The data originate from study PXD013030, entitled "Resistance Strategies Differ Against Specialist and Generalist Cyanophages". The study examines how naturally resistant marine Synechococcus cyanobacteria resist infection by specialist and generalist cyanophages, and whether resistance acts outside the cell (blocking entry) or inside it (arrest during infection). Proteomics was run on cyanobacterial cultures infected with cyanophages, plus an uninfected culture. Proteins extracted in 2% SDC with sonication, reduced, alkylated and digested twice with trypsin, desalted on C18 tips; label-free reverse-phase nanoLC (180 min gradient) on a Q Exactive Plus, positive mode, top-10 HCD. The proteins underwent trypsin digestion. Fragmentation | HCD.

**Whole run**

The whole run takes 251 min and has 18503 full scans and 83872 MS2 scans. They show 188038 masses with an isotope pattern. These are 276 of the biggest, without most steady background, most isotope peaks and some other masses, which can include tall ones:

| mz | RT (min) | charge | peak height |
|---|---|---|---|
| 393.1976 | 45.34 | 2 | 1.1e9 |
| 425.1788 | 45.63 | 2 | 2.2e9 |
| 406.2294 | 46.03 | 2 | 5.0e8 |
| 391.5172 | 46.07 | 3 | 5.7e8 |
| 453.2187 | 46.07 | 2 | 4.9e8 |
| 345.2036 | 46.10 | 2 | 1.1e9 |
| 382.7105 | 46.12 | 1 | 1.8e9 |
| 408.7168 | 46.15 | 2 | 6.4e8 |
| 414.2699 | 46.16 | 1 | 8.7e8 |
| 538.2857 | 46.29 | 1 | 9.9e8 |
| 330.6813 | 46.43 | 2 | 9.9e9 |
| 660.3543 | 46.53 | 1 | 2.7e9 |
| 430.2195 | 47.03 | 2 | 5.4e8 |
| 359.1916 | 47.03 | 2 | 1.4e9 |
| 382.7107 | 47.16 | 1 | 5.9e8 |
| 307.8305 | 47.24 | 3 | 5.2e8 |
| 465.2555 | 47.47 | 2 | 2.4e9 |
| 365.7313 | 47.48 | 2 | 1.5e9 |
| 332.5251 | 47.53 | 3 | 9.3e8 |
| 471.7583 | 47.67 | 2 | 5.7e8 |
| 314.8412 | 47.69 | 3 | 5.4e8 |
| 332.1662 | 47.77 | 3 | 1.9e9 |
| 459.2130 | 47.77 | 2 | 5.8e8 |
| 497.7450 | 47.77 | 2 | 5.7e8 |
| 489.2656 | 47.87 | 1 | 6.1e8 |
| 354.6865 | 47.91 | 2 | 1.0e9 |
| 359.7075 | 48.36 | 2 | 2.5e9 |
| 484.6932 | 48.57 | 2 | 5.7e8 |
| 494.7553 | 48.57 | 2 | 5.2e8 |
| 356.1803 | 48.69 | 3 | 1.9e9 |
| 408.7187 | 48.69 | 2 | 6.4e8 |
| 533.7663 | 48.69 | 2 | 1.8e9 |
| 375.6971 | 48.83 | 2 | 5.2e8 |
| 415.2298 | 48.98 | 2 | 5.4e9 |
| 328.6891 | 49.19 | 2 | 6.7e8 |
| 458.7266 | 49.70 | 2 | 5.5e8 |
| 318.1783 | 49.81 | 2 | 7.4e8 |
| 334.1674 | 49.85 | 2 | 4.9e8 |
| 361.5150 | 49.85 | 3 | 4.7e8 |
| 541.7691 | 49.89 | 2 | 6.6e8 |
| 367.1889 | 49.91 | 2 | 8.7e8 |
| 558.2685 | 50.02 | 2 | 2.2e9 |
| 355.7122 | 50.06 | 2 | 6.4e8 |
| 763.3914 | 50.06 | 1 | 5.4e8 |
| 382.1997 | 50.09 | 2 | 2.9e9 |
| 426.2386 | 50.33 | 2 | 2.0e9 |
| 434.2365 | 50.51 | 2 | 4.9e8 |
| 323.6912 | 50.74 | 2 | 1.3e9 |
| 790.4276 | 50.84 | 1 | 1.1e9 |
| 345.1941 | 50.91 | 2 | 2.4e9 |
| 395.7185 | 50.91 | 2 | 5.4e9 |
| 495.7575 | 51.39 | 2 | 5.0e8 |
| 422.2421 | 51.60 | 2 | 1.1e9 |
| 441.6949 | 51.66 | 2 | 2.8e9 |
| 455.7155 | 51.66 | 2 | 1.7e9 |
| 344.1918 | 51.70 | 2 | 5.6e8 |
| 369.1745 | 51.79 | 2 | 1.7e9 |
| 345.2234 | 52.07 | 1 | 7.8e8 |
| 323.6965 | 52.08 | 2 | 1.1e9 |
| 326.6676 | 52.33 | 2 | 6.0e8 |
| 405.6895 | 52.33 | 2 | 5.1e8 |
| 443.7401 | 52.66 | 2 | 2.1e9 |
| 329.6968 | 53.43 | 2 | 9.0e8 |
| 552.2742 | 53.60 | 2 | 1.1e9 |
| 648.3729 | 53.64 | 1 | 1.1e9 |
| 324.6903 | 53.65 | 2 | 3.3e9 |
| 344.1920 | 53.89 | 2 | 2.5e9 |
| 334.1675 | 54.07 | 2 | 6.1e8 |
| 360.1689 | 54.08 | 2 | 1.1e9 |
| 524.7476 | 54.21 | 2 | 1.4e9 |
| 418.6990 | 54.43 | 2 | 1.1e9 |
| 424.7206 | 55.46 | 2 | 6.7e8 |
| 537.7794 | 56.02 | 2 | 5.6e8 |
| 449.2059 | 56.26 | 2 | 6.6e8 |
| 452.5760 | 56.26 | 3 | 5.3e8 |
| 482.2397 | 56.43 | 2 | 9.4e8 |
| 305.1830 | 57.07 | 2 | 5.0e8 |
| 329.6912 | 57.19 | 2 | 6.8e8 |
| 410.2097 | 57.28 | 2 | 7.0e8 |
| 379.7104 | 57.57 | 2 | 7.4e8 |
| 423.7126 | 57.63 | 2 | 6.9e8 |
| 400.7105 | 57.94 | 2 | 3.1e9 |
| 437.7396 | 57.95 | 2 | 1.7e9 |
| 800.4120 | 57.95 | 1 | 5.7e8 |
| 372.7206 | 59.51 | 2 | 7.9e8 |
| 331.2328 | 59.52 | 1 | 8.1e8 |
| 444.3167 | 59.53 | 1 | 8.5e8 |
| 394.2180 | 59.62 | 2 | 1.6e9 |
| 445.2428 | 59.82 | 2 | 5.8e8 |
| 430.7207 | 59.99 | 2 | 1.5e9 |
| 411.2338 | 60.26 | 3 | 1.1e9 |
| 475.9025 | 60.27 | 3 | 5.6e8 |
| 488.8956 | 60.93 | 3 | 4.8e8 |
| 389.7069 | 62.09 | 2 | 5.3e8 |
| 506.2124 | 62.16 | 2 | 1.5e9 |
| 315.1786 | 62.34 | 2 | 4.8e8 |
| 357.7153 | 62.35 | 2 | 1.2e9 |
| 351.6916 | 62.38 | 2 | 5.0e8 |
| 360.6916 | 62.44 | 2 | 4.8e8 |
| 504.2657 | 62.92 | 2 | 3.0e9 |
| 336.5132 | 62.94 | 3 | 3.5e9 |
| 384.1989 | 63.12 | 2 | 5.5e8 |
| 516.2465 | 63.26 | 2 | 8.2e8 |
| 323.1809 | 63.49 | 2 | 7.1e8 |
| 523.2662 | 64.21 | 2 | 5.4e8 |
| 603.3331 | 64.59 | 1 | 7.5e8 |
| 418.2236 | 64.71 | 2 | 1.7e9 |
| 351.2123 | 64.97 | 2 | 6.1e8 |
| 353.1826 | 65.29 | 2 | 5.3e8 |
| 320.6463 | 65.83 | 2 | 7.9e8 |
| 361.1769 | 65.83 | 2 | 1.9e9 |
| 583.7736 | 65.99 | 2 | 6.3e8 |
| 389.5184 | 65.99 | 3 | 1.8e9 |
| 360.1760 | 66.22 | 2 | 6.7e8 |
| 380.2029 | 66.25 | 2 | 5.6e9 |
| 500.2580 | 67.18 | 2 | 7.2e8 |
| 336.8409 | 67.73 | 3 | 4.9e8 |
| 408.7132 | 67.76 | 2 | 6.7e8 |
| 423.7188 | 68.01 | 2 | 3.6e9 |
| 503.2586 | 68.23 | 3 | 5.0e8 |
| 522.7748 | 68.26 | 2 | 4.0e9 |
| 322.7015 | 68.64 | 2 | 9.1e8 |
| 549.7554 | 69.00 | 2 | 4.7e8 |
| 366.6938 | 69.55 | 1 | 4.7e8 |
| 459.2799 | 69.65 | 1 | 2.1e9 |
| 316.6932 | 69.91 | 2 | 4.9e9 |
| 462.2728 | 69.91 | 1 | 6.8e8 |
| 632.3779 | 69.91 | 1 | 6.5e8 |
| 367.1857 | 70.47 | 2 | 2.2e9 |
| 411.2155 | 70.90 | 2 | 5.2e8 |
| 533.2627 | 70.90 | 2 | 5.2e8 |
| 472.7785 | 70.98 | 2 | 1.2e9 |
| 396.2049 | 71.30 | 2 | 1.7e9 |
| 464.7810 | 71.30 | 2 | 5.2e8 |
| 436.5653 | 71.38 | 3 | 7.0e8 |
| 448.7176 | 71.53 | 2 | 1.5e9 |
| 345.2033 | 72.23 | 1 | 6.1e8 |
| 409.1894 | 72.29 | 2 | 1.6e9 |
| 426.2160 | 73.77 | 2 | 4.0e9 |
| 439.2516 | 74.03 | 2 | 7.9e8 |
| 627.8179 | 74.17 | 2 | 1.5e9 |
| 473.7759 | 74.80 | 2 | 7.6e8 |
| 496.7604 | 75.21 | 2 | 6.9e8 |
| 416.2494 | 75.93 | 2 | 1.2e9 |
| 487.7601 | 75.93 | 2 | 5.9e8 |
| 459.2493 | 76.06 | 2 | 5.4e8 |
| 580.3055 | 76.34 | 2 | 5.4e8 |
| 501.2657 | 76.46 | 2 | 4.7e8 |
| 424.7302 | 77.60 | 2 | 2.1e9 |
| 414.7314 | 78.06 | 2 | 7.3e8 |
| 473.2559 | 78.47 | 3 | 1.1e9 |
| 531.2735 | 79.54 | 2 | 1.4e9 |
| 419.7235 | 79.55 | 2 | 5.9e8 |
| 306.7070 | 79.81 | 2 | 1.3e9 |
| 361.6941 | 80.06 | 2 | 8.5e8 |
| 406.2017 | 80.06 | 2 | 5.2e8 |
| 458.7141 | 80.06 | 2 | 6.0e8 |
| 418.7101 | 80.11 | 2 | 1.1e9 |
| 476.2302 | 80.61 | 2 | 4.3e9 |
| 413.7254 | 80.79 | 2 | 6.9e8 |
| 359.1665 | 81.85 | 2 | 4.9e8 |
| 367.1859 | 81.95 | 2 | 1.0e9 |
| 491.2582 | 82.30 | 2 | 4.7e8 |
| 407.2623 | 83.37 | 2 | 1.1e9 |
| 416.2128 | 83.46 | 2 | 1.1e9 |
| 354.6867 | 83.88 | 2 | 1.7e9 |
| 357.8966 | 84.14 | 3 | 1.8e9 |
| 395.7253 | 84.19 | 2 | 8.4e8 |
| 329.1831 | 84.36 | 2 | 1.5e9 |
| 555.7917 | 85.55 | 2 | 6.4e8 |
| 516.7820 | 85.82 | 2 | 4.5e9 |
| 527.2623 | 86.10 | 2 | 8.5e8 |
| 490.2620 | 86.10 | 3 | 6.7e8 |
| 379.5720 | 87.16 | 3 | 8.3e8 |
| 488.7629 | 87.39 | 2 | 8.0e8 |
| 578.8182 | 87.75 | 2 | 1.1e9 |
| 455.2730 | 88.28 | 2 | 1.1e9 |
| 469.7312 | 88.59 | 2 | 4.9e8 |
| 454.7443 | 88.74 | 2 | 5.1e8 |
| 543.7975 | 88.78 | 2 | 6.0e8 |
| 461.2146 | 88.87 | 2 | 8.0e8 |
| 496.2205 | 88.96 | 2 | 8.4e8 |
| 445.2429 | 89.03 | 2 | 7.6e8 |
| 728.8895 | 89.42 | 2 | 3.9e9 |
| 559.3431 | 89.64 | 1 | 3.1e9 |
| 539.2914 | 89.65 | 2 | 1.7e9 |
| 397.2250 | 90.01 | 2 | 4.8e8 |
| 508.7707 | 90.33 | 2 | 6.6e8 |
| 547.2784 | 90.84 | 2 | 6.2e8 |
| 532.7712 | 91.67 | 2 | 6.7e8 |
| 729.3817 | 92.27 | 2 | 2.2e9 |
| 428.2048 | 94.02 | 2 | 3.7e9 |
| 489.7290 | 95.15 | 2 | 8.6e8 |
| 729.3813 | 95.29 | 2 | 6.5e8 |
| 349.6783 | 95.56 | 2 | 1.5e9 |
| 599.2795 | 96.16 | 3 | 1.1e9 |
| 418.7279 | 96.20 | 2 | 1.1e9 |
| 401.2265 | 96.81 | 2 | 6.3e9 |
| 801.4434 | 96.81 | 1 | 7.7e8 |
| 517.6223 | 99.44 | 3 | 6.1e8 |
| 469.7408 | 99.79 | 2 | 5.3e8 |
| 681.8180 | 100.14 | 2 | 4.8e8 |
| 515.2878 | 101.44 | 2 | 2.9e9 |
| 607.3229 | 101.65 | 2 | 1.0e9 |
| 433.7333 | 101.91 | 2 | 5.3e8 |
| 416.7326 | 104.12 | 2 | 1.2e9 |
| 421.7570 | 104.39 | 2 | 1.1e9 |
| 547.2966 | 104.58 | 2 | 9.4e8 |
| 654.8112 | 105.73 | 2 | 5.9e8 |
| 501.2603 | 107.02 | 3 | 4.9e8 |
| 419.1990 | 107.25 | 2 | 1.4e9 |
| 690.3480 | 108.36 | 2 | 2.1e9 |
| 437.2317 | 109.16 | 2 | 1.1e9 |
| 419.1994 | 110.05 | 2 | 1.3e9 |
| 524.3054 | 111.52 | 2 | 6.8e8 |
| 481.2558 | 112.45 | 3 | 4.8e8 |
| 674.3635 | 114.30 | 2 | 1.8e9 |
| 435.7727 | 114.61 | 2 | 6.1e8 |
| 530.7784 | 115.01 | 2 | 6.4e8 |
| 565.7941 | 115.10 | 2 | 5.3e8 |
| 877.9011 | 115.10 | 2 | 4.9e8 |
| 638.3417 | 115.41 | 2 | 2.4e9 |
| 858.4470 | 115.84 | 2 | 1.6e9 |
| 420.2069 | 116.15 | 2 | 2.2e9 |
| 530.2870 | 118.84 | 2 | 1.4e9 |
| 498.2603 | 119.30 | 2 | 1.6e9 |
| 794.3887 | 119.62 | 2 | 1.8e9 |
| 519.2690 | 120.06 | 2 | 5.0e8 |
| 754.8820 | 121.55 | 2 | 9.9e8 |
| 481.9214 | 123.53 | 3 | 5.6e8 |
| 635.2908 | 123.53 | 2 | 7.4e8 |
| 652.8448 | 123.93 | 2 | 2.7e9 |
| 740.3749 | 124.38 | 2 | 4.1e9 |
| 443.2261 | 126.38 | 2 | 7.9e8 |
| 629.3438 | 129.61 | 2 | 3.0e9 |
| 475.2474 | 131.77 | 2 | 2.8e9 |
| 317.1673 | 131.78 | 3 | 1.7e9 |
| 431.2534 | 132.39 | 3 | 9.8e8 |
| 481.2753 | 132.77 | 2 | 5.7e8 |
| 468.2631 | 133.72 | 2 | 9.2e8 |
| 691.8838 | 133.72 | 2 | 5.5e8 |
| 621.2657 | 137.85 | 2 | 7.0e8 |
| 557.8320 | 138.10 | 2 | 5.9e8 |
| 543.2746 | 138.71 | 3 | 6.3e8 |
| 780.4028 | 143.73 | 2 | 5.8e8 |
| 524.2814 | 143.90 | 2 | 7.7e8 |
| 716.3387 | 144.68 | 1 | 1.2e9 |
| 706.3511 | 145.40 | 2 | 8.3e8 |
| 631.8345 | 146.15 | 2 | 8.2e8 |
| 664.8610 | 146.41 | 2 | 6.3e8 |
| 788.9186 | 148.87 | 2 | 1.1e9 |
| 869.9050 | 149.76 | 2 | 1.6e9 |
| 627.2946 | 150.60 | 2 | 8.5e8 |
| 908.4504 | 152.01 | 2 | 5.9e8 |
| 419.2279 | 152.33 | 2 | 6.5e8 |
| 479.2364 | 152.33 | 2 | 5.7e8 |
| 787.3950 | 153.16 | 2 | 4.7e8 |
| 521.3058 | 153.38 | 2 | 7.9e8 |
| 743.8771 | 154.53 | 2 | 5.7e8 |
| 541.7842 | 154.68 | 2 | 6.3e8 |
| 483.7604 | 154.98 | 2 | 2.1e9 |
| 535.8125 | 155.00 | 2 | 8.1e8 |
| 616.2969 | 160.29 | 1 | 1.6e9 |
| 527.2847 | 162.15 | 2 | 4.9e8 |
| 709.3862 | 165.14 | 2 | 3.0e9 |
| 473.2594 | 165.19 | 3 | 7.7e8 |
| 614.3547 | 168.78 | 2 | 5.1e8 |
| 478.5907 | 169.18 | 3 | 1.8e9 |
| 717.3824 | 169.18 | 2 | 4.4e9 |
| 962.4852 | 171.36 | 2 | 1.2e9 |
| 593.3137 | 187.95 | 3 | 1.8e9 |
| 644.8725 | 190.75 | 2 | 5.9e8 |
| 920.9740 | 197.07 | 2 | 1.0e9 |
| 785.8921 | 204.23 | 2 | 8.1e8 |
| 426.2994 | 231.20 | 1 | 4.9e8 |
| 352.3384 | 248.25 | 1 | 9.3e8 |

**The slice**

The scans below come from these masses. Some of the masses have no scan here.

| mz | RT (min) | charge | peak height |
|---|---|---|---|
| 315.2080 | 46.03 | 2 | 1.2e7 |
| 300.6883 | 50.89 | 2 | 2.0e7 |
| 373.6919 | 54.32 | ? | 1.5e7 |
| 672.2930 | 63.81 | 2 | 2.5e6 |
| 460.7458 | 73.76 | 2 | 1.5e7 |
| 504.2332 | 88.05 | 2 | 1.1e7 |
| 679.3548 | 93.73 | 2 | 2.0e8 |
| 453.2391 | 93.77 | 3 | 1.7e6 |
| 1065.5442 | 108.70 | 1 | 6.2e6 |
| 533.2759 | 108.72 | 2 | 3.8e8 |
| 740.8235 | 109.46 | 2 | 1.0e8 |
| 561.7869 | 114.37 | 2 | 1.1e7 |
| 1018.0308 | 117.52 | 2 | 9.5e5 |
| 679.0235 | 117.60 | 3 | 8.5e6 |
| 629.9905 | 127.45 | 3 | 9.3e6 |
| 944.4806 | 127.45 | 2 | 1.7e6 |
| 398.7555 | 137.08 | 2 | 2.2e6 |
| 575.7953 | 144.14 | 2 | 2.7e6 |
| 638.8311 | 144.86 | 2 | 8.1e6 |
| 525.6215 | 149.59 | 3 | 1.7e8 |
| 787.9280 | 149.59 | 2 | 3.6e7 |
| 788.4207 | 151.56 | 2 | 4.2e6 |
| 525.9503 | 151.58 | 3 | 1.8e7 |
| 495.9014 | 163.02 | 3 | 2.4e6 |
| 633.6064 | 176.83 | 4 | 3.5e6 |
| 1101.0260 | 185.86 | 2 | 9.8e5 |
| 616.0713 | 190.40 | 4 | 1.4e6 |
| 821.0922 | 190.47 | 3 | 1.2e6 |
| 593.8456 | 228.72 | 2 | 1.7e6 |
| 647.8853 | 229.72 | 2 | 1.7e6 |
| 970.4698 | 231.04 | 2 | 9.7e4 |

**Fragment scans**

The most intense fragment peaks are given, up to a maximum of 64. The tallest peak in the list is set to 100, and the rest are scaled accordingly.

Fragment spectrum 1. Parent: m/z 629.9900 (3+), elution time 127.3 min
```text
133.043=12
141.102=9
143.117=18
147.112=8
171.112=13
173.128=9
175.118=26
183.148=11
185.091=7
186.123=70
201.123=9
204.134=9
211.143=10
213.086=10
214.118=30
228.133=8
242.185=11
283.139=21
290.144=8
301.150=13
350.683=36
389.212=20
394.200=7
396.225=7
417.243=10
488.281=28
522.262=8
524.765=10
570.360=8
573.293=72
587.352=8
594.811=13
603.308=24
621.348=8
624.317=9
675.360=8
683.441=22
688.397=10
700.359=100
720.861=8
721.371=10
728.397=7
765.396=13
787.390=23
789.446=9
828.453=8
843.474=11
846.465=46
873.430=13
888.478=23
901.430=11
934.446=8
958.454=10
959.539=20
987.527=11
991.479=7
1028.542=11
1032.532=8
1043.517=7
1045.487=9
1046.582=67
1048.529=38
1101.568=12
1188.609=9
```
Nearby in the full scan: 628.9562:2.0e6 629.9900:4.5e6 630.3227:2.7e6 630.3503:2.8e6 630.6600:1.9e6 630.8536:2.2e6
Peak identities: 175.118 is y1 +R | 290.144 is y2 +D | 389.212 is y3 +V | 488.281 is y4 +V | 603.308 is y5 +D | 700.359 is y6 +P | 350.683 is y6²⁺ | 787.390 is y7 +S | 394.200 is y7²⁺ | 901.430 is y8 +N | 958.454 is y9 +G | 1045.487 is y10 +S | 242.185 is b2 +KL | 570.360 is b5 +LQS | 683.441 is b6 +L | 843.474 is b7 +C[Carbamidomethyl] | 987.527 is b9 +SG | 1101.568 is b10 +N | 1188.609 is b11 +S | 624.317 is precursor-NH3³⁺ | 133.043 is immonium C(cam)
Putative peptide: KLLQSLC[Carbamidomethyl]SGNSPDVVDR (0.99)

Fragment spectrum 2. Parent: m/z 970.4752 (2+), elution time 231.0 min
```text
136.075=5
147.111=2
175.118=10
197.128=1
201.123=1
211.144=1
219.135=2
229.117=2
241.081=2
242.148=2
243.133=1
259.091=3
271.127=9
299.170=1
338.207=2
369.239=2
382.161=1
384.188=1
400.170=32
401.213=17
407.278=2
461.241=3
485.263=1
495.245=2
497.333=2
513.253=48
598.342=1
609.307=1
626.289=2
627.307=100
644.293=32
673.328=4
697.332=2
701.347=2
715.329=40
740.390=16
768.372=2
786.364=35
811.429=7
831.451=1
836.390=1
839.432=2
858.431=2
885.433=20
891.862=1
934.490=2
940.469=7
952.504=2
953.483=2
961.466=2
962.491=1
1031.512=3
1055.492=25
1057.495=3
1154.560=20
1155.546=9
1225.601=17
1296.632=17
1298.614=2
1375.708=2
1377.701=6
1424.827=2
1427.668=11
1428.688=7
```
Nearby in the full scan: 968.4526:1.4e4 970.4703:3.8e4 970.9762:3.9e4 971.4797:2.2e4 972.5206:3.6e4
Peak identities: -
Putative peptide: no peptide assigned

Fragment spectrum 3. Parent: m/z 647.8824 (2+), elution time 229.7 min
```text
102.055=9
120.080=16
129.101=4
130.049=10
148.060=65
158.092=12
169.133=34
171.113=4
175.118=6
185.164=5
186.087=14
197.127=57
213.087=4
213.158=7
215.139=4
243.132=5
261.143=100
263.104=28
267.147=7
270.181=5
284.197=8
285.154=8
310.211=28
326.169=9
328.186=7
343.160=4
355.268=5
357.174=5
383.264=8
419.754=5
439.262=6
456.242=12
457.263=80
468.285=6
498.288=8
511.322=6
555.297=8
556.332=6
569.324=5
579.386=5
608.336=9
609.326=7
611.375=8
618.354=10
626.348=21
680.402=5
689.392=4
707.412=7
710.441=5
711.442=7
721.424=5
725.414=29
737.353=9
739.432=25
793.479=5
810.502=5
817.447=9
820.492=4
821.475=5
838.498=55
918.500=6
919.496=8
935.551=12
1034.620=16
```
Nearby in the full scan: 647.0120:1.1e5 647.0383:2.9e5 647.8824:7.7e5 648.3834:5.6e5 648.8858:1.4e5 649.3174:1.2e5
Peak identities: 148.060 is y1 +E | 261.143 is y2 +L | 457.263 is y4 +PV | 556.332 is y5 +V | 171.113 is b2 +IG | 284.197 is b3 +L | 383.264 is b4 +V | 511.322 is b5 +Q | 626.348 is b6 +D | 739.432 is b7 +L | 838.498 is b8 +V | 935.551 is b9 +P | 1034.620 is b10 +V | 130.049 is y1-H2O | 243.132 is y2-H2O | 608.336 is b6-H2O | 609.326 is b6-NH3 | 721.424 is b7-H2O | 820.492 is b8-H2O | 821.475 is b8-NH3 | 355.268 is a4 | 711.442 is a7 | 810.502 is a8 | 169.133 is internal VP-CO | 185.164 is internal LV-CO | 197.127 is internal VP | 213.158 is internal LV | 270.181 is internal GLV | 310.211 is internal LVP | 328.186 is internal DLV | 343.160 is internal VQD | 357.174 is internal QDL | 456.242 is internal LVQD | 102.055 is immonium E
Putative peptide: IGLVQDLVPVLE (0.99)

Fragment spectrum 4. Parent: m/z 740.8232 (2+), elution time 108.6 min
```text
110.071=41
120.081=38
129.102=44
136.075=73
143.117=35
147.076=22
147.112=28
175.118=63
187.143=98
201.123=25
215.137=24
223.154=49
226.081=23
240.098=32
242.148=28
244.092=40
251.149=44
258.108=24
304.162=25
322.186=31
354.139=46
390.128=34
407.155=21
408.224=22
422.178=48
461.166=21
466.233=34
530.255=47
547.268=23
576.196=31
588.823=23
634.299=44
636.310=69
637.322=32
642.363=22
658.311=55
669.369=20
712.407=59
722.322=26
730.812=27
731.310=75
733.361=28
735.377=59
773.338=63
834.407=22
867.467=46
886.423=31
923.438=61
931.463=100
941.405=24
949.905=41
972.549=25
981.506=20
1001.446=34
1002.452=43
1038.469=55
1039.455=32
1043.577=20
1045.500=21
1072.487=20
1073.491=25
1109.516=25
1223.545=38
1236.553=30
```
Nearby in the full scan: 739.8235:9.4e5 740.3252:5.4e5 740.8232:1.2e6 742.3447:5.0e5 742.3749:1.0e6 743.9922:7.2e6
Peak identities: 175.118 is y1 +R | 422.178 is y3 +SC[Carbamidomethyl] | 636.310 is y5 +TI | 735.377 is y6 +V | 923.438 is y8 +GM | 1038.469 is y9 +D | 1109.516 is y10 +A | 1223.545 is y11 +N | 258.108 is b2 +EQ | 240.098 is b2-H2O | 354.139 is b3-H2O
Putative peptide: EQNADGMVTISC[Carbamidomethyl]R (0.90)
Probably co-isolated: QDYADIDGAPEER [z=2] - 244.092 is b2 | 304.162 is y2 | 407.155 is b3 | 530.255 is y4 | 658.311 is y6 | 773.338 is y7 | 886.423 is y8 | 1001.446 is y9 | 1072.487 is y10

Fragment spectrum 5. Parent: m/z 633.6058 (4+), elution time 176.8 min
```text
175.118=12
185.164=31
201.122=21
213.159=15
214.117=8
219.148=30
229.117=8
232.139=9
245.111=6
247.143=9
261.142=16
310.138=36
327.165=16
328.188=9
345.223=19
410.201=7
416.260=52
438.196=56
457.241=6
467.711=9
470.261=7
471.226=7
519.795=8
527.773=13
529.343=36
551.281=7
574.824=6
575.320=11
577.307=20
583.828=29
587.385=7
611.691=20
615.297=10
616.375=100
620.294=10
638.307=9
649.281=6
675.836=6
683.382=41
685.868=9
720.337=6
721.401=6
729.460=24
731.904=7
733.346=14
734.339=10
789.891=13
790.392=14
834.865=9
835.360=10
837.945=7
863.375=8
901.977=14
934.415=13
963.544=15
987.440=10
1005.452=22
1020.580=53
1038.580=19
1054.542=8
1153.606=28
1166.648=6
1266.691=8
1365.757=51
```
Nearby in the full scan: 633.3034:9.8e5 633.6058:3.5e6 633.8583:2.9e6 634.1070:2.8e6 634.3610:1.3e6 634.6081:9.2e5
Peak identities: 175.118 is y1 +R | 232.139 is y2 +G | 345.223 is y3 +I | 416.260 is y4 +A | 529.343 is y5 +L | 616.375 is y6 +S | 729.460 is y7 +L | 1166.648 is y11 | 583.828 is y11²⁺ | 213.159 is b2 +LV | 328.188 is b3 +D | 1054.542 is b10 | 527.773 is b10²⁺ | 1153.606 is b11 +V | 577.307 is b11²⁺ | 1266.691 is b12 +L | 1365.757 is b13 +V | 683.382 is b13²⁺ | 731.904 is b14²⁺ +P | 837.945 is b16²⁺ +PD | 901.977 is b17²⁺ +Q | 574.824 is y11-H2O²⁺ | 575.320 is y11-NH3²⁺ | 185.164 is a2 | 201.122 is internal LS | 310.138 is internal PPD | 438.196 is internal PPDQ | 551.281 is internal PPDQL
Putative peptide: LVDPVGQHAHVLVPPDQLSLAIGR (0.99)

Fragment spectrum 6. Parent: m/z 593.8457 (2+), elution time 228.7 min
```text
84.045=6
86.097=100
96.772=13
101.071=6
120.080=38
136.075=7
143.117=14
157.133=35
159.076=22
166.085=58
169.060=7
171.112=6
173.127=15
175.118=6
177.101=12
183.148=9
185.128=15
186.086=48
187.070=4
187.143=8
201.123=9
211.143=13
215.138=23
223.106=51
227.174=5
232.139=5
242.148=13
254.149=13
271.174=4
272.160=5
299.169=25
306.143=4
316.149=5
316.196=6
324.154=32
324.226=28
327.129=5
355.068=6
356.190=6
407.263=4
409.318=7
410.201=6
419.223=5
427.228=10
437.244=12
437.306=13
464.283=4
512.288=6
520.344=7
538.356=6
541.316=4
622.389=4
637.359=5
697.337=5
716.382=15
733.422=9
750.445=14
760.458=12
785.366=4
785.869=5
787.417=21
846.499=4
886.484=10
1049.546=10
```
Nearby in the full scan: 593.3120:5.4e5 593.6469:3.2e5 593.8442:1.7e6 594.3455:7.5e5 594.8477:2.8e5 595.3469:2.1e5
Peak identities: 166.085 is y1 +F | 223.106 is y2 +G | 324.154 is y3 +T | 760.458 is y7 | 186.086 is b2 +AN | 299.169 is b3 +L | 427.228 is b4 +Q | 637.359 is b6 +PL | 750.445 is b7 +L | 306.143 is y3-H2O | 419.223 is y4-H2O | 169.060 is b2-NH3 | 410.201 is b4-NH3 | 733.422 is b7-NH3 | 846.499 is b8-NH3 | 271.174 is a3 | 159.076 is internal TG | 183.148 is internal PL-CO | 187.143 is internal IT-CO | 211.143 is internal PL | 215.138 is internal IT | 227.174 is internal LL | 242.148 is internal LQ | 254.149 is internal ITG-H2O | 272.160 is internal ITG | 324.226 is internal PLL | 356.190 is internal NLQ | 538.356 is internal PLLIT | 84.045 is immonium Q-NH3 | 86.097 is immonium L/I | 101.071 is immonium Q | 120.080 is immonium F
Putative peptide: ANLQPLLITGF (0.99)

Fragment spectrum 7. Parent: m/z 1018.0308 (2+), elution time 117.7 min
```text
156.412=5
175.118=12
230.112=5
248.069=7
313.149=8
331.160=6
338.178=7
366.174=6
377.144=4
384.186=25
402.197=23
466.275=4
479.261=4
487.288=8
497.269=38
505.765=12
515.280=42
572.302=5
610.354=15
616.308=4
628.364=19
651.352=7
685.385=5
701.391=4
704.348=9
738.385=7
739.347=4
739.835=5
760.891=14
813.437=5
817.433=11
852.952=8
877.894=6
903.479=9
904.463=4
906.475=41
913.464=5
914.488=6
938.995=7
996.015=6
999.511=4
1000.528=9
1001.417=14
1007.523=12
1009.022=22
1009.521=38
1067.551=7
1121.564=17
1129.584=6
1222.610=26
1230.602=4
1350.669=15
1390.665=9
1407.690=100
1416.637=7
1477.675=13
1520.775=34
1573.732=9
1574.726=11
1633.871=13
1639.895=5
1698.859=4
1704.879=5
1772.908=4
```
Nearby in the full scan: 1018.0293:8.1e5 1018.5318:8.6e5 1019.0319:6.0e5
Peak identities: 175.118 is y1 +R | 338.178 is y2 +Y | 466.275 is y3 +K | 651.352 is y6 +GGA | 738.385 is y7 +S | 906.475 is y9 +PA | 1007.523 is y10 +T | 1121.564 is y11 +N | 1222.610 is y12 +T | 1350.669 is y13 +Q | 1407.690 is y14 +G | 704.348 is y14²⁺ | 1520.775 is y15 +I | 760.891 is y15²⁺ | 1633.871 is y16 +L | 817.433 is y16²⁺ | 852.952 is y17²⁺ +A | 903.479 is y18²⁺ +T | 938.995 is y19²⁺ +A | 230.112 is b3 +SAA | 331.160 is b4 +T | 402.197 is b5 +A | 515.280 is b6 +L | 628.364 is b7 +I | 685.385 is b8 +G | 813.437 is b9 +Q | 914.488 is b10 +T | 1129.584 is b12 +NT | 1390.665 is y14-NH3 | 313.149 is b4-H2O | 384.186 is b5-H2O | 497.269 is b6-H2O | 610.354 is b7-H2O | 487.288 is a6 | 1009.022 is precursor-H2O²⁺ | 1009.521 is precursor-NH3²⁺
Putative peptide: SAATALIGQTNTPASGGAKYR (0.99)

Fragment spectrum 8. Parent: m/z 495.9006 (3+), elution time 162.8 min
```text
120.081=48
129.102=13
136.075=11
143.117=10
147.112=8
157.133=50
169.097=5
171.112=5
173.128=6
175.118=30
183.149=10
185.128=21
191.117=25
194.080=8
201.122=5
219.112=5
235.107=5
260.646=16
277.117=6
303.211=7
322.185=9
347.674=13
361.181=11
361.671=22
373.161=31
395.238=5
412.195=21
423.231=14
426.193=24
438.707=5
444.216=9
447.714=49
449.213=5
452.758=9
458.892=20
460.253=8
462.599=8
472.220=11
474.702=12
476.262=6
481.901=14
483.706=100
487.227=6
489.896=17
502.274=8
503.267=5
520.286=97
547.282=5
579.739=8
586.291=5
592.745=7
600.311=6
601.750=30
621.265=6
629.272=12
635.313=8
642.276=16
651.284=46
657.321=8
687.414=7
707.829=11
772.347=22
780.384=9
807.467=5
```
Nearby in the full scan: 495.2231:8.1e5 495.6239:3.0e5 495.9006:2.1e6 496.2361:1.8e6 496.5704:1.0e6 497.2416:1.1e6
Peak identities: 175.118 is y1 +R | 322.185 is y2 +F | 423.231 is y3 +T | 520.286 is y4 +P | 260.646 is y4²⁺ | 635.313 is y5 +D | 601.750 is y10²⁺ | 651.284 is y11²⁺ +V | 707.829 is y12²⁺ +L | 472.220 is y12³⁺ | 185.128 is b2 +AL | 502.274 is y4-H2O | 592.745 is y10-H2O²⁺ | 642.276 is y11-H2O²⁺ | 157.133 is a2 | 489.896 is precursor-H2O³⁺ | 173.128 is internal SL-CO | 201.122 is internal SL | 120.081 is immonium F
Putative peptide: ALVSLAEEDPTFR plus a calcium ion in place of two protons (+37.947 Da), site not determined (0.90)

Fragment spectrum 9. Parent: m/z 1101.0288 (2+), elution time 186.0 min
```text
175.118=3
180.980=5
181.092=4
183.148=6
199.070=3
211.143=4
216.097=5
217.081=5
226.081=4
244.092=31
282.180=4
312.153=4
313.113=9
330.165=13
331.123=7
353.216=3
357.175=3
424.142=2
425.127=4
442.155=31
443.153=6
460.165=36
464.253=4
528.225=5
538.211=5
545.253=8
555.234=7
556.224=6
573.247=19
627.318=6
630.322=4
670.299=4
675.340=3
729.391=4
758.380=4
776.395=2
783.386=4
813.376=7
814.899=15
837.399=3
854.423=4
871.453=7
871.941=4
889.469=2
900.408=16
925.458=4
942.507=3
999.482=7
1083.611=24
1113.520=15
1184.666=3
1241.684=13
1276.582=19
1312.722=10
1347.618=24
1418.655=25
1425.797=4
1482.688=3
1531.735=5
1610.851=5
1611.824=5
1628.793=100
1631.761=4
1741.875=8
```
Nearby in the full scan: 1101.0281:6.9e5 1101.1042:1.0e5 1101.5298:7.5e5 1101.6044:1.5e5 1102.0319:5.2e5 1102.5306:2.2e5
Peak identities: 464.253 is y4 | 627.318 is y5 +Y | 813.376 is y7 +GE | 900.408 is y8 +S | 999.482 is y9 +V | 1113.520 is y10 +N | 1276.582 is y11 +Y | 1347.618 is y12 +A | 1418.655 is y13 +A | 1531.735 is y14 +I | 1628.793 is y15 +P | 814.899 is y15²⁺ | 1741.875 is y16 +L | 244.092 is b2 +NE | 331.123 is b3 +S | 460.165 is b4 +E | 573.247 is b5 +L | 670.299 is b6 +P | 783.386 is b7 +I | 854.423 is b8 +A | 925.458 is b9 +A | 226.081 is b2-H2O | 313.113 is b3-H2O | 442.155 is b4-H2O | 555.234 is b5-H2O | 556.224 is b5-NH3 | 837.399 is b8-NH3 | 216.097 is a2 | 545.253 is a5 | 183.148 is internal LP-CO | 199.070 is internal ES-H2O | 211.143 is internal LP | 217.081 is internal ES | 282.180 is internal PIA | 312.153 is internal SEL-H2O | 330.165 is internal SEL | 353.216 is internal PIAA | 630.322 is internal PIAAYN
Putative peptide: NESELPIAAYNVSGEYSMVK (0.99)

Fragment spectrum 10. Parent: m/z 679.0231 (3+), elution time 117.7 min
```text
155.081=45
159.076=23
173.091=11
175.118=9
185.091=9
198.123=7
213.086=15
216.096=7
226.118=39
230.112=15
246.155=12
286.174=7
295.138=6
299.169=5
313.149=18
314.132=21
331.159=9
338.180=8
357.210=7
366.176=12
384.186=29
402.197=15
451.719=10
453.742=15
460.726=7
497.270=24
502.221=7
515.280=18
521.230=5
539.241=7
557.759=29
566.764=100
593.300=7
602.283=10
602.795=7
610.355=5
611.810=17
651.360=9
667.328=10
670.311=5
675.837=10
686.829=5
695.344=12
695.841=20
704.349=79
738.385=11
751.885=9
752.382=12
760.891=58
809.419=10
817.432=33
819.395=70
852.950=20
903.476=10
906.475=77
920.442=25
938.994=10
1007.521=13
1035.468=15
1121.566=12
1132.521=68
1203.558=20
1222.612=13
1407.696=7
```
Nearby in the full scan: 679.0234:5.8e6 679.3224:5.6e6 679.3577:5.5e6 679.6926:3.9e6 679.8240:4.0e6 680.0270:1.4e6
Same neutral mass as scan 7, in a different charge state and at about the same time. Shared peaks include that scan's y12, y14, y14²⁺, y15²⁺, y16²⁺, y17²⁺, y18²⁺ and y19²⁺.
Peak identities: 175.118 is y1 +R | 338.180 is y2 +Y | 651.360 is y6 | 738.385 is y7 +S | 809.419 is y8 +A | 906.475 is y9 +P | 453.742 is y9²⁺ | 1007.521 is y10 +T | 1121.566 is y11 +N | 1222.612 is y12 +T | 611.810 is y12²⁺ | 675.837 is y13²⁺ +Q | 1407.696 is y14 +G | 704.349 is y14²⁺ | 760.891 is y15²⁺ +I | 817.432 is y16²⁺ +L | 852.950 is y17²⁺ +A | 903.476 is y18²⁺ +T | 938.994 is y19²⁺ +A | 159.076 is b2 +SA | 230.112 is b3 +A | 331.159 is b4 +T | 402.197 is b5 +A | 515.280 is b6 +L | 667.328 is y13-NH3²⁺ | 695.344 is y14-H2O²⁺ | 695.841 is y14-NH3²⁺ | 751.885 is y15-H2O²⁺ | 752.382 is y15-NH3²⁺ | 313.149 is b4-H2O | 384.186 is b5-H2O | 497.270 is b6-H2O | 610.355 is b7-H2O | 155.081 is internal AT-H2O | 173.091 is internal AT | 216.096 is internal TN | 286.174 is internal TAL | 299.169 is internal IGQ | 357.210 is internal ATAL
Putative peptide: SAATALIGQTNTPASGGAKYR (0.99)

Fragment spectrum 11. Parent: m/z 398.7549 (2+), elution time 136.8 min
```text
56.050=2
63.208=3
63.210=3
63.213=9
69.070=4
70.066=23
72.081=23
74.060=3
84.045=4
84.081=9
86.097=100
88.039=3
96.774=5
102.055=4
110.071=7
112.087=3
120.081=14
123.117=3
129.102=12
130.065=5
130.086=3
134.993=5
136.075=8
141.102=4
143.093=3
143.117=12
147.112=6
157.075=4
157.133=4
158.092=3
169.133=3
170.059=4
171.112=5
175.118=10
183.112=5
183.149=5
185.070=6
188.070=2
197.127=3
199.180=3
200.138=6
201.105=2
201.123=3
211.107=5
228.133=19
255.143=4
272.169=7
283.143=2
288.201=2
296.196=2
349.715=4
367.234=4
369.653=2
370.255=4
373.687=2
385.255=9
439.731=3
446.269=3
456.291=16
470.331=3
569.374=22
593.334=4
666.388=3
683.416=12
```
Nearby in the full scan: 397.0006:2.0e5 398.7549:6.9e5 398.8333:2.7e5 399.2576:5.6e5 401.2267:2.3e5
Peak identities: 175.118 is y1 +R | 272.169 is y2 +P | 385.255 is y3 +L | 456.291 is y4 +A | 569.374 is y5 +L | 683.416 is y6 +N | 228.133 is b2 +IN | 158.092 is y1-NH3 | 255.143 is y2-NH3 | 666.388 is y6-NH3 | 211.107 is b2-NH3 | 200.138 is a2 | 70.066 is immonium P | 86.097 is immonium L/I | 112.087 is immonium R-NH3
Putative peptide: INLALPR (0.99)

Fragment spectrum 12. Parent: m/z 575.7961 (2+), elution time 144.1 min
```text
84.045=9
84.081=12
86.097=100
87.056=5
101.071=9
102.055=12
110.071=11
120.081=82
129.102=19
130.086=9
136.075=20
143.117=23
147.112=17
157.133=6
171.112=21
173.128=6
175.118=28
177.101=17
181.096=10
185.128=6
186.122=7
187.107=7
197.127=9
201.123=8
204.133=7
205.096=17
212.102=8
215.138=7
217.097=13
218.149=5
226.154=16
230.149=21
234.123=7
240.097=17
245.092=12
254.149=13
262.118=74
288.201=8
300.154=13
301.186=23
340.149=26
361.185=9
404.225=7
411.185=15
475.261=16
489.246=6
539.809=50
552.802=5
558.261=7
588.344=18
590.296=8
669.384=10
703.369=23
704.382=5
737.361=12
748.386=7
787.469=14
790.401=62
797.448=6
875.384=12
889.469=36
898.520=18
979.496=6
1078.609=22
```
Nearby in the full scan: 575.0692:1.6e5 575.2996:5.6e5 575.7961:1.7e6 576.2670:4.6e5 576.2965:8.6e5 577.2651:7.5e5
Peak identities: 175.118 is y1 +R | 404.225 is y3 +QT | 475.261 is y4 +A | 588.344 is y5 +L | 703.369 is y6 +D | 790.401 is y7 +S | 889.469 is y8 +V | 262.118 is b2 +FN | 361.185 is b3 +V | 245.092 is b2-NH3 | 234.123 is a2 | 157.133 is internal LA-CO | 185.128 is internal LA | 187.107 is internal VS | 300.154 is internal DLA | 84.045 is immonium Q-NH3 | 86.097 is immonium L/I | 87.056 is immonium N | 101.071 is immonium Q | 120.081 is immonium F
Putative peptide: FNVSDLAQTR (0.99)

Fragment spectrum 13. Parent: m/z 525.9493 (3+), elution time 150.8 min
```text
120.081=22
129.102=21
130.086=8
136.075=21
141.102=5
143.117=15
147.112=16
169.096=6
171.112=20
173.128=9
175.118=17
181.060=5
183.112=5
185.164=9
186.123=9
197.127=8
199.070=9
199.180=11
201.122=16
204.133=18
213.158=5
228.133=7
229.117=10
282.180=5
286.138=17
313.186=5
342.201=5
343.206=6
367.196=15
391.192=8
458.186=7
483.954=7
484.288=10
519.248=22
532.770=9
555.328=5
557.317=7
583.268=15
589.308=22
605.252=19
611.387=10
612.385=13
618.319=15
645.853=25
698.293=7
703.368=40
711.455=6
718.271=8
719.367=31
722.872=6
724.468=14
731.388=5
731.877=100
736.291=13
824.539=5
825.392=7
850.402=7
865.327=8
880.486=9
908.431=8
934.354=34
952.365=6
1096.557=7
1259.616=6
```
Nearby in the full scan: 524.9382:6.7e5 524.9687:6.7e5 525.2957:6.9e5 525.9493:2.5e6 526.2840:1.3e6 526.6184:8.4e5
Peak identities: 147.112 is y1 +K | 204.133 is y2 +G | 367.196 is y3 +Y | 583.268 is y5 +SE | 698.293 is y6 +N[Deamidated] | 908.431 is y8 +PL | 532.770 is y9²⁺ +R | 589.308 is y10²⁺ +L | 645.853 is y11²⁺ +L | 703.368 is y12²⁺ +D | 731.877 is y13²⁺ +G | 171.112 is b2 +LG | 286.138 is b3 +D | 129.102 is y1-H2O | 130.086 is y1-NH3 | 186.123 is y2-H2O | 722.872 is y13-H2O²⁺ | 143.117 is a2 | 201.122 is internal DL-CO | 229.117 is internal DL | 342.201 is internal DLL | 136.075 is immonium Y
Putative peptide: LGDLLRPLN[Deamidated]SEYGK (0.99)

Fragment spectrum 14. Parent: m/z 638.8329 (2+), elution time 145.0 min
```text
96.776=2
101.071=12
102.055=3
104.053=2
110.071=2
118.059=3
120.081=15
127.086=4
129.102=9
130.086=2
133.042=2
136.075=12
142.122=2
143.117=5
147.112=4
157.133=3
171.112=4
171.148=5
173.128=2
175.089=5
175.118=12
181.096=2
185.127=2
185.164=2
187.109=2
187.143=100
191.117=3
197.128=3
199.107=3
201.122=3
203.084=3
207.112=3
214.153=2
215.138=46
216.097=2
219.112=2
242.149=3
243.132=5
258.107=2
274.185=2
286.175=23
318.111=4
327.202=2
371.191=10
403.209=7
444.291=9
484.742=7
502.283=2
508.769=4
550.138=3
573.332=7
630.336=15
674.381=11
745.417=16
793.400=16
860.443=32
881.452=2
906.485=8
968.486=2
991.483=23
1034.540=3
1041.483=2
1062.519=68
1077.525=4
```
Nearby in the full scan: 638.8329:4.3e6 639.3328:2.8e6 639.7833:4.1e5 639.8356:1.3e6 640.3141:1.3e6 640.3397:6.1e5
Peak identities: 175.118 is y1 +R | 403.209 is y3 +PM | 502.283 is y4 +V | 630.336 is y6 +GA | 793.400 is y7 +Y | 906.485 is y8 +L | 1034.540 is y9 +Q | 243.132 is b2 +LE | 371.191 is b3 +Q | 215.138 is a2 | 101.071 is immonium Q | 102.055 is immonium E | 104.053 is immonium M | 136.075 is immonium Y
Putative peptide: LEQLYGAVPMR (0.90)

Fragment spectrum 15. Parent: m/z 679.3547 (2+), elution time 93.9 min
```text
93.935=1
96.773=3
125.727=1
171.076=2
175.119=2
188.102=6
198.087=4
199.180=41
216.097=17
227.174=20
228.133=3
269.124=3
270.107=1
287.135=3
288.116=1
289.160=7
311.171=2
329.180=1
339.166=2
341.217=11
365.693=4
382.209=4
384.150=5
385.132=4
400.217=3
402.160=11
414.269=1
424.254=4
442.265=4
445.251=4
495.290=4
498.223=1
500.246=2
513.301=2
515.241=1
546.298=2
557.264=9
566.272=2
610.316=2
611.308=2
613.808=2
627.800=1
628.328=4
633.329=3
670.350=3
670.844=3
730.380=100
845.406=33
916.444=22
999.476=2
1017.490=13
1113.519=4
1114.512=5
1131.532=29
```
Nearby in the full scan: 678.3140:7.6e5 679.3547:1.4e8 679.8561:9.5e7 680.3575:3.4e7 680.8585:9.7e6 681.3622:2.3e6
Peak identities: 175.119 is y1 +R | 289.160 is y3 +GG | 445.251 is y5 +GV | 546.298 is y6 +T | 633.329 is y7 +S | 730.380 is y8 +P | 365.693 is y8²⁺ | 845.406 is y9 +D | 916.444 is y10 +A | 1017.490 is y11 +T | 1131.532 is y12 +N | 566.272 is y12²⁺ | 227.174 is b2 +LI | 341.217 is b3 +N | 442.265 is b4 +T | 513.301 is b5 +A | 628.328 is b6 +D | 999.476 is y11-H2O | 500.246 is y11-H2O²⁺ | 1113.519 is y12-H2O | 1114.512 is y12-NH3 | 557.264 is y12-H2O²⁺ | 613.808 is y13-H2O²⁺ | 424.254 is b4-H2O | 495.290 is b5-H2O | 610.316 is b6-H2O | 199.180 is a2 | 414.269 is a4 | 670.350 is precursor-H2O²⁺ | 670.844 is precursor-NH3²⁺ | 188.102 is internal NT-CO | 198.087 is internal NT-H2O | 216.097 is internal NT | 228.133 is internal IN | 269.124 is internal NTA-H2O | 270.107 is internal TAD-H2O | 287.135 is internal NTA | 288.116 is internal TAD | 311.171 is internal INT-H2O | 329.180 is internal INT | 400.217 is internal INTA | 402.160 is internal NTAD
Putative peptide: LINTADPSTGVGGR (0.99)

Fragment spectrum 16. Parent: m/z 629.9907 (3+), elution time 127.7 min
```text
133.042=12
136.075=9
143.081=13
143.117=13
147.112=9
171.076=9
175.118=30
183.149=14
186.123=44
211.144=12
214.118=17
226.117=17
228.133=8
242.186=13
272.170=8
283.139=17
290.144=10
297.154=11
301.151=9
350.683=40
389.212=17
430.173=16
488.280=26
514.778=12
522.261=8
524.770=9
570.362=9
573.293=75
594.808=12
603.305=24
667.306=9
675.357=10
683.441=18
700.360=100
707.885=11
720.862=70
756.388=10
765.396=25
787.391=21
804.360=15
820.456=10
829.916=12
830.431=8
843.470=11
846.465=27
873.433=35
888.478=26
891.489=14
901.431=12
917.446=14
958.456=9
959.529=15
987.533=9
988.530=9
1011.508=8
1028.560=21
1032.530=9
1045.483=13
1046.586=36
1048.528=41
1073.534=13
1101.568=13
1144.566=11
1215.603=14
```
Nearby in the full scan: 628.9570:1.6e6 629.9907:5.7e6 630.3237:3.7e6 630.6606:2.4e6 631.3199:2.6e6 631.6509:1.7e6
The same precursor as scan 1 and at about the same time. Recurring here: scan 1's y4, y5, y6, y6²⁺, y7, y8, y9 and y10.
Peak identities: 175.118 is y1 +R | 290.144 is y2 +D | 389.212 is y3 +V | 488.280 is y4 +V | 603.305 is y5 +D | 700.360 is y6 +P | 350.683 is y6²⁺ | 787.391 is y7 +S | 901.431 is y8 +N | 958.456 is y9 +G | 1045.483 is y10 +S | 242.186 is b2 +KL | 570.362 is b5 +LQS | 683.441 is b6 +L | 843.470 is b7 +C[Carbamidomethyl] | 987.533 is b9 +SG | 1101.568 is b10 +N | 594.808 is b11²⁺ +S | 959.529 is a9 | 133.042 is immonium C(cam) | 988.530 is b9+i
Putative peptide: KLLQSLC[Carbamidomethyl]SGNSPDVVDR (0.99)

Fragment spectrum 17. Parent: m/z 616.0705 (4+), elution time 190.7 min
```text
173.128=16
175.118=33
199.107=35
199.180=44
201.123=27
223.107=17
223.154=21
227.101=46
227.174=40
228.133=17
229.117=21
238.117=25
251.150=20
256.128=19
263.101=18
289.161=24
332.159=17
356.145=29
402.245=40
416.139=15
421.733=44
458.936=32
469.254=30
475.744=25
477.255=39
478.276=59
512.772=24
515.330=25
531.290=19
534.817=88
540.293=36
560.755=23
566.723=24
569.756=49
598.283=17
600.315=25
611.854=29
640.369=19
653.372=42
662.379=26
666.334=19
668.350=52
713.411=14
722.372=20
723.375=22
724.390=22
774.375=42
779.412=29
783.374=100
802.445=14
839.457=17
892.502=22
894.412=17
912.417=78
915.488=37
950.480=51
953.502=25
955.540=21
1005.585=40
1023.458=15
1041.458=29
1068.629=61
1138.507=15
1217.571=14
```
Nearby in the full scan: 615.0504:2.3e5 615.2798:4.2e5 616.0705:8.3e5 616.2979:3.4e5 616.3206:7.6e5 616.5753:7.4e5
Peak identities: 175.118 is y1 +R | 469.254 is y3 +FF | 540.293 is y4 +A | 668.350 is y6 +GA | 783.374 is y7 +N[Deamidated] | 912.417 is y8 +E | 1041.458 is y9 +E | 1138.507 is y10 +P | 569.756 is y10²⁺ | 251.150 is b2 +HI | 478.276 is b4 +LN | 421.733 is b8²⁺ | 955.540 is b9 +I | 1068.629 is b10 +L | 534.817 is b10²⁺ | 611.854 is b12²⁺ +PG | 662.379 is b13²⁺ +T | 894.412 is y8-H2O | 1023.458 is y9-H2O | 560.755 is y10-H2O²⁺ | 653.372 is b13-H2O²⁺ | 223.154 is a2 | 199.107 is internal TP | 199.180 is internal IL-CO | 227.101 is internal PE | 227.174 is internal IL | 228.133 is internal LN | 238.117 is internal PGT-H2O | 256.128 is internal PGT | 356.145 is internal PEE
Putative peptide: HILNLGHGILPGTPEEN[Deamidated]GAAFFR (0.99)

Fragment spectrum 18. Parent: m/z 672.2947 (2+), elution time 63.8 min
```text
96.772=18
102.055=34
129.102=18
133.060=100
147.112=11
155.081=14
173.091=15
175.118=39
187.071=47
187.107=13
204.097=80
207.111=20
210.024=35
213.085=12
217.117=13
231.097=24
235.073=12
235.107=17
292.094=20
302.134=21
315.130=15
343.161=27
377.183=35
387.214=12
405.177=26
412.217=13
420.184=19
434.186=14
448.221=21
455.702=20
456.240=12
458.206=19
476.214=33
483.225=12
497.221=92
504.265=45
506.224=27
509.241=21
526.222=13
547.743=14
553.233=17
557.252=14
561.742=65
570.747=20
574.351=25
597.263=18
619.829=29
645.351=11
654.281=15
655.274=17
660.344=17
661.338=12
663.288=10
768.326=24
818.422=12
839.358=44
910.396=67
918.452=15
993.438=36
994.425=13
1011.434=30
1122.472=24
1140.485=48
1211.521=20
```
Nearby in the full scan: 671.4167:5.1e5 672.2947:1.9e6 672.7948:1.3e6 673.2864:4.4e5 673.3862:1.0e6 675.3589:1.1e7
Peak identities: 133.060 is y1 +N | 204.097 is y2 +A | 434.186 is y4 +TE | 509.241 is b5 | 768.326 is b8 +SGD | 839.358 is b9 +A | 420.184 is b9²⁺ | 910.396 is b10 +A | 455.702 is b10²⁺ | 1011.434 is b11 +T | 506.224 is b11²⁺ | 1140.485 is b12 +E | 570.747 is b12²⁺ | 1211.521 is b13 +A | 187.071 is y2-NH3 | 315.130 is y3-H2O | 993.438 is b11-H2O | 994.425 is b11-NH3 | 497.221 is b11-H2O²⁺ | 1122.472 is b12-H2O | 561.742 is b12-H2O²⁺ | 597.263 is b13-H2O²⁺ | 663.288 is precursor-H2O²⁺ | 155.081 is internal AT-H2O | 173.091 is internal AT | 213.085 is internal TE-H2O | 231.097 is internal TE | 302.134 is internal ATE | 102.055 is immonium E
Putative peptide: SNHGLSGDAATEAN (0.99)

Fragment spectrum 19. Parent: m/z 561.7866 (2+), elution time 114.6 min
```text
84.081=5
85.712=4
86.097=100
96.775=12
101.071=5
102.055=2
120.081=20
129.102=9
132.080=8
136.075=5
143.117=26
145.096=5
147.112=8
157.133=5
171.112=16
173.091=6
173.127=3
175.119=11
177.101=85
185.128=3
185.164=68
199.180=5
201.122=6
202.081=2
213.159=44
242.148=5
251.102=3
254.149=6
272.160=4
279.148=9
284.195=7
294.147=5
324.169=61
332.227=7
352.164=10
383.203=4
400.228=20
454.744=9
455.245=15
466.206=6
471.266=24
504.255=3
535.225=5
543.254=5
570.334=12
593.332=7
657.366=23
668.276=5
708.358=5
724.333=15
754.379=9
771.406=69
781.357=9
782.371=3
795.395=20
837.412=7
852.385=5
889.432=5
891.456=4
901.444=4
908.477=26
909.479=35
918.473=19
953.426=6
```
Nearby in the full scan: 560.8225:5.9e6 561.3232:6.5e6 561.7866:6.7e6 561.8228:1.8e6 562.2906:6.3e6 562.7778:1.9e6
Peak identities: 175.119 is y1 +R | 400.228 is y3 +PQ | 471.266 is y4 +A | 570.334 is y5 +V | 657.366 is y6 +S | 771.406 is y7 +N | 918.473 is y8 +F | 352.164 is b2 +[Carbamidomethyl]-FF | 466.206 is b3 +N | 383.203 is y3-NH3 | 754.379 is y7-NH3 | 901.444 is y8-NH3 | 535.225 is b4-H2O | 177.101 is a1 | 324.169 is a2 | 101.071 is immonium Q | 120.081 is immonium F
Putative peptide: [Carbamidomethyl]-FFNSVAPQR (0.85)

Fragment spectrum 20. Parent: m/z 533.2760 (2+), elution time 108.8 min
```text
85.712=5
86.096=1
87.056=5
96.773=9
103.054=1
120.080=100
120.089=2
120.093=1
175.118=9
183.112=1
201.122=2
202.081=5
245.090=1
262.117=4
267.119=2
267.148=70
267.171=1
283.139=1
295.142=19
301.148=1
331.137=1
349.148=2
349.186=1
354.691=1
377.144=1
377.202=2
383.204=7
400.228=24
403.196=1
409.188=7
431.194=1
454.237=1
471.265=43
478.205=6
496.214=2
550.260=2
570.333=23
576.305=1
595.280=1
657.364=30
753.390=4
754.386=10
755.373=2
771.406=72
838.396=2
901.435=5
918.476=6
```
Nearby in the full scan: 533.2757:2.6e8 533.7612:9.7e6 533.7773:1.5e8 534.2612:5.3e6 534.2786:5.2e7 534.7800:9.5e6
Against scan 19, this peptide measures about 57.02 Da lighter. The peaks in common include scan 19's y1, y3, y4, y5, y6, y7 and y8. Shifted by that mass: scan 19's b2 to 295.142, b3 to 409.188.
Peak identities: 175.118 is y1 +R | 400.228 is y3 +PQ | 471.265 is y4 +A | 570.333 is y5 +V | 657.364 is y6 +S | 771.406 is y7 +N | 918.476 is y8 +F | 295.142 is b2 +FF | 409.188 is b3 +N | 496.214 is b4 +S | 595.280 is b5 +V | 383.204 is y3-NH3 | 454.237 is y4-NH3 | 753.390 is y7-H2O | 754.386 is y7-NH3 | 377.202 is y7-H2O²⁺ | 478.205 is b4-H2O | 267.148 is a2 | 202.081 is internal NS | 262.117 is internal FN | 283.139 is internal NSV-H2O | 301.148 is internal NSV | 331.137 is internal FNS-H2O | 349.148 is internal FNS | 87.056 is immonium N | 120.080 is immonium F
Putative peptide: FFNSVAPQR (0.99)

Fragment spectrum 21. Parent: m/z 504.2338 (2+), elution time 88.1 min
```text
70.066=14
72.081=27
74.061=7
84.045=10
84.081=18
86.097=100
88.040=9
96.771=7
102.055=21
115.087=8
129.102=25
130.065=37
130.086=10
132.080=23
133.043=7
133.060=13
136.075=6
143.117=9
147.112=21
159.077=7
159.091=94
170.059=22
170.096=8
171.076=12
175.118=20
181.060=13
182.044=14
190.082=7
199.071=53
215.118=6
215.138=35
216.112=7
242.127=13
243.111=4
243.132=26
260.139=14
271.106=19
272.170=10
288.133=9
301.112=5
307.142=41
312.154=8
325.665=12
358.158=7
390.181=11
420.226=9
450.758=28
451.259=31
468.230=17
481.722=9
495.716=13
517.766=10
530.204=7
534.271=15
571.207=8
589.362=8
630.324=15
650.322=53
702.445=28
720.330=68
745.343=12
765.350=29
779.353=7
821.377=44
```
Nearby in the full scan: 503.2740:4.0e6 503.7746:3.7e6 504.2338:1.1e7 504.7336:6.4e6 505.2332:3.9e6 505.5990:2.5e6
Peak identities: 147.112 is y1 +K | 307.142 is y2 +C[Carbamidomethyl] | 420.226 is y3 +I | 534.271 is y4 +N | 720.330 is y6 +GE | 821.377 is y7 +T | 288.133 is b2 +WT | 129.102 is y1-H2O | 130.086 is y1-NH3 | 571.207 is b5-NH3 | 260.139 is a2 | 495.716 is precursor-NH3²⁺ | 301.112 is internal GEN | 74.061 is immonium T | 84.045 is immonium E-H2O | 84.081 is immonium K-NH3 | 86.097 is immonium L/I | 102.055 is immonium E | 133.043 is immonium C(cam) | 159.091 is immonium W
Putative peptide: WTGENIC[Carbamidomethyl]K (0.99)

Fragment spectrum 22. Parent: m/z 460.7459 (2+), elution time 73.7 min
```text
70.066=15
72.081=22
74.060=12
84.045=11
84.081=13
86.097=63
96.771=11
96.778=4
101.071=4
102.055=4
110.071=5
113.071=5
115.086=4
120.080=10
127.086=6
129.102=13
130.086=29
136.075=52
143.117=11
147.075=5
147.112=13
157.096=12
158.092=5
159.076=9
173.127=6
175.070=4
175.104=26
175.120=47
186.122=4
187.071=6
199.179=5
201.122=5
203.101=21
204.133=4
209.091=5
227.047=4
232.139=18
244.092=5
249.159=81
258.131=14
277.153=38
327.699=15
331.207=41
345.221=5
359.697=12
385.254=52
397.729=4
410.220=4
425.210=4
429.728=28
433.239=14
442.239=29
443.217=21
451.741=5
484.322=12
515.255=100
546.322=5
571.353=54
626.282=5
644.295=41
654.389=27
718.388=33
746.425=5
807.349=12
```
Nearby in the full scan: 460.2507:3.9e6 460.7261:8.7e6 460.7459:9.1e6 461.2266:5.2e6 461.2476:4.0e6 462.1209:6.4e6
Peak identities: 175.120 is y1 +R | 385.254 is y3 +PL | 484.322 is y4 +V | 571.353 is y5 +S | 718.388 is y6 +M[Oxidation] | 359.697 is y6²⁺ | 410.220 is y7²⁺ +T | 203.101 is b2 +TT | 158.092 is y1-NH3 | 654.389 is y6-CH4SO | 327.699 is y6-CH4SO²⁺ | 74.060 is a1 | 175.104 is a2 | 451.741 is precursor-H2O²⁺ | 70.066 is immonium P | 72.081 is immonium V | 86.097 is immonium L/I
Putative peptide: TTM[Oxidation]SVPLR (0.99)

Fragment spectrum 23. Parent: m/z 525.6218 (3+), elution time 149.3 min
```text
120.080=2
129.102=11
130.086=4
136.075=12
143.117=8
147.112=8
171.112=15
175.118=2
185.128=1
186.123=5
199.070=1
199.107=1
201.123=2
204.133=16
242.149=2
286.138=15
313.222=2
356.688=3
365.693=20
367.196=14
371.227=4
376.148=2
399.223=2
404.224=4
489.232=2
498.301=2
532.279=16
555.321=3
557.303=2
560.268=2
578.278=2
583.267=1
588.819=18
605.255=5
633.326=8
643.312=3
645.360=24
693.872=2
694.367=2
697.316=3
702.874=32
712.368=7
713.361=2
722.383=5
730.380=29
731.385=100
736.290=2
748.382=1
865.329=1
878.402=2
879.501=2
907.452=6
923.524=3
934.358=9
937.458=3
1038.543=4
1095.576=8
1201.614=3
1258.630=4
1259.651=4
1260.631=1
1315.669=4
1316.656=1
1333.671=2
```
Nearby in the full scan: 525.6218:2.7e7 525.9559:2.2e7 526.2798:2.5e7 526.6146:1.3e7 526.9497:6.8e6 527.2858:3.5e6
Compared with scan 13, the neutral mass is about 0.98 Da lighter. Shared peaks include that scan's b2, b3, y1, y2, y3 and y5. Moved by the same mass, divided by the ion's charge: that scan's y6 to 697.316, y8 to 907.452, y9²⁺ to 532.279, y10²⁺ to 588.819, y11²⁺ to 645.360.
Peak identities: 147.112 is y1 +K | 204.133 is y2 +G | 367.196 is y3 +Y | 583.267 is y5 +SE | 697.316 is y6 +N | 907.452 is y8 +PL | 532.279 is y9²⁺ +R | 588.819 is y10²⁺ +L | 645.360 is y11²⁺ +L | 702.874 is y12²⁺ +D | 731.385 is y13²⁺ +G | 171.112 is b2 +LG | 286.138 is b3 +D | 399.223 is b4 +L | 129.102 is y1-H2O | 130.086 is y1-NH3 | 186.123 is y2-H2O | 693.872 is y12-H2O²⁺ | 694.367 is y12-NH3²⁺ | 722.383 is y13-H2O²⁺ | 143.117 is a2 | 371.227 is a4 | 498.301 is internal DLLR | 136.075 is immonium Y
Putative peptide: LGDLLRPLNSEYGK (0.99)
Probably co-isolated: ETYIALGVPTQSAAR [z=3] - 175.118 is y1 | 404.224 is y4 | 578.278 is b5 | 633.326 is y6 | 730.380 is y7 | 748.382 is b7

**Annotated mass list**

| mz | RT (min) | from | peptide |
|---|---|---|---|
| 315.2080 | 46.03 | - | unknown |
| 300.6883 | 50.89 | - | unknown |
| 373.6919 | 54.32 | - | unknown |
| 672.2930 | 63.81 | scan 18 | SNHGLSGDAATEAN |
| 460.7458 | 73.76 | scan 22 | TTM[Oxidation]SVPLR |
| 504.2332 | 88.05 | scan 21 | WTGENIC[Carbamidomethyl]K |
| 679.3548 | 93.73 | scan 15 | LINTADPSTGVGGR |
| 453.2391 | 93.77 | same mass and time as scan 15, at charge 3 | LINTADPSTGVGGR |
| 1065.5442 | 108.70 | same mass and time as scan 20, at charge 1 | FFNSVAPQR |
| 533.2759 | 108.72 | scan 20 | FFNSVAPQR |
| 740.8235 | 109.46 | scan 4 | EQNADGMVTISC[Carbamidomethyl]R |
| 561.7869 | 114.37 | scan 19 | [Carbamidomethyl]-FFNSVAPQR |
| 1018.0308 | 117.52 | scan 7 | SAATALIGQTNTPASGGAKYR |
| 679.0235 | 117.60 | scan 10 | SAATALIGQTNTPASGGAKYR |
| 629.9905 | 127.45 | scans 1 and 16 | KLLQSLC[Carbamidomethyl]SGNSPDVVDR |
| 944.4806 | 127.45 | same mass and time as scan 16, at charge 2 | KLLQSLC[Carbamidomethyl]SGNSPDVVDR |
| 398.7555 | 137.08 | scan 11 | INLALPR |
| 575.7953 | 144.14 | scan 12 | FNVSDLAQTR |
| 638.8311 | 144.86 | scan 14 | LEQLYGAVPMR |
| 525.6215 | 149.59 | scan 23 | LGDLLRPLNSEYGK |
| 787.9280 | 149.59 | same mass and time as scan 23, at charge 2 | LGDLLRPLNSEYGK |
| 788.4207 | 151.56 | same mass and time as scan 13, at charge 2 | LGDLLRPLN[Deamidated]SEYGK |
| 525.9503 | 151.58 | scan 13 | LGDLLRPLN[Deamidated]SEYGK |
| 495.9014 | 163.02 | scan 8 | ALVSLAEEDPTFR and a calcium ion in place of two protons (+37.947 Da), position not fixed by the fragments |
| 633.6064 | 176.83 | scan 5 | LVDPVGQHAHVLVPPDQLSLAIGR |
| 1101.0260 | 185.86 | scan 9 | NESELPIAAYNVSGEYSMVK |
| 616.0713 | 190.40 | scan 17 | HILNLGHGILPGTPEEN[Deamidated]GAAFFR |
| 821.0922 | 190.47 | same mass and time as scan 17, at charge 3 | HILNLGHGILPGTPEEN[Deamidated]GAAFFR |
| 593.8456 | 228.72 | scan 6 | ANLQPLLITGF |
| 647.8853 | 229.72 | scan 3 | IGLVQDLVPVLE |
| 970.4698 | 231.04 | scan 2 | unknown |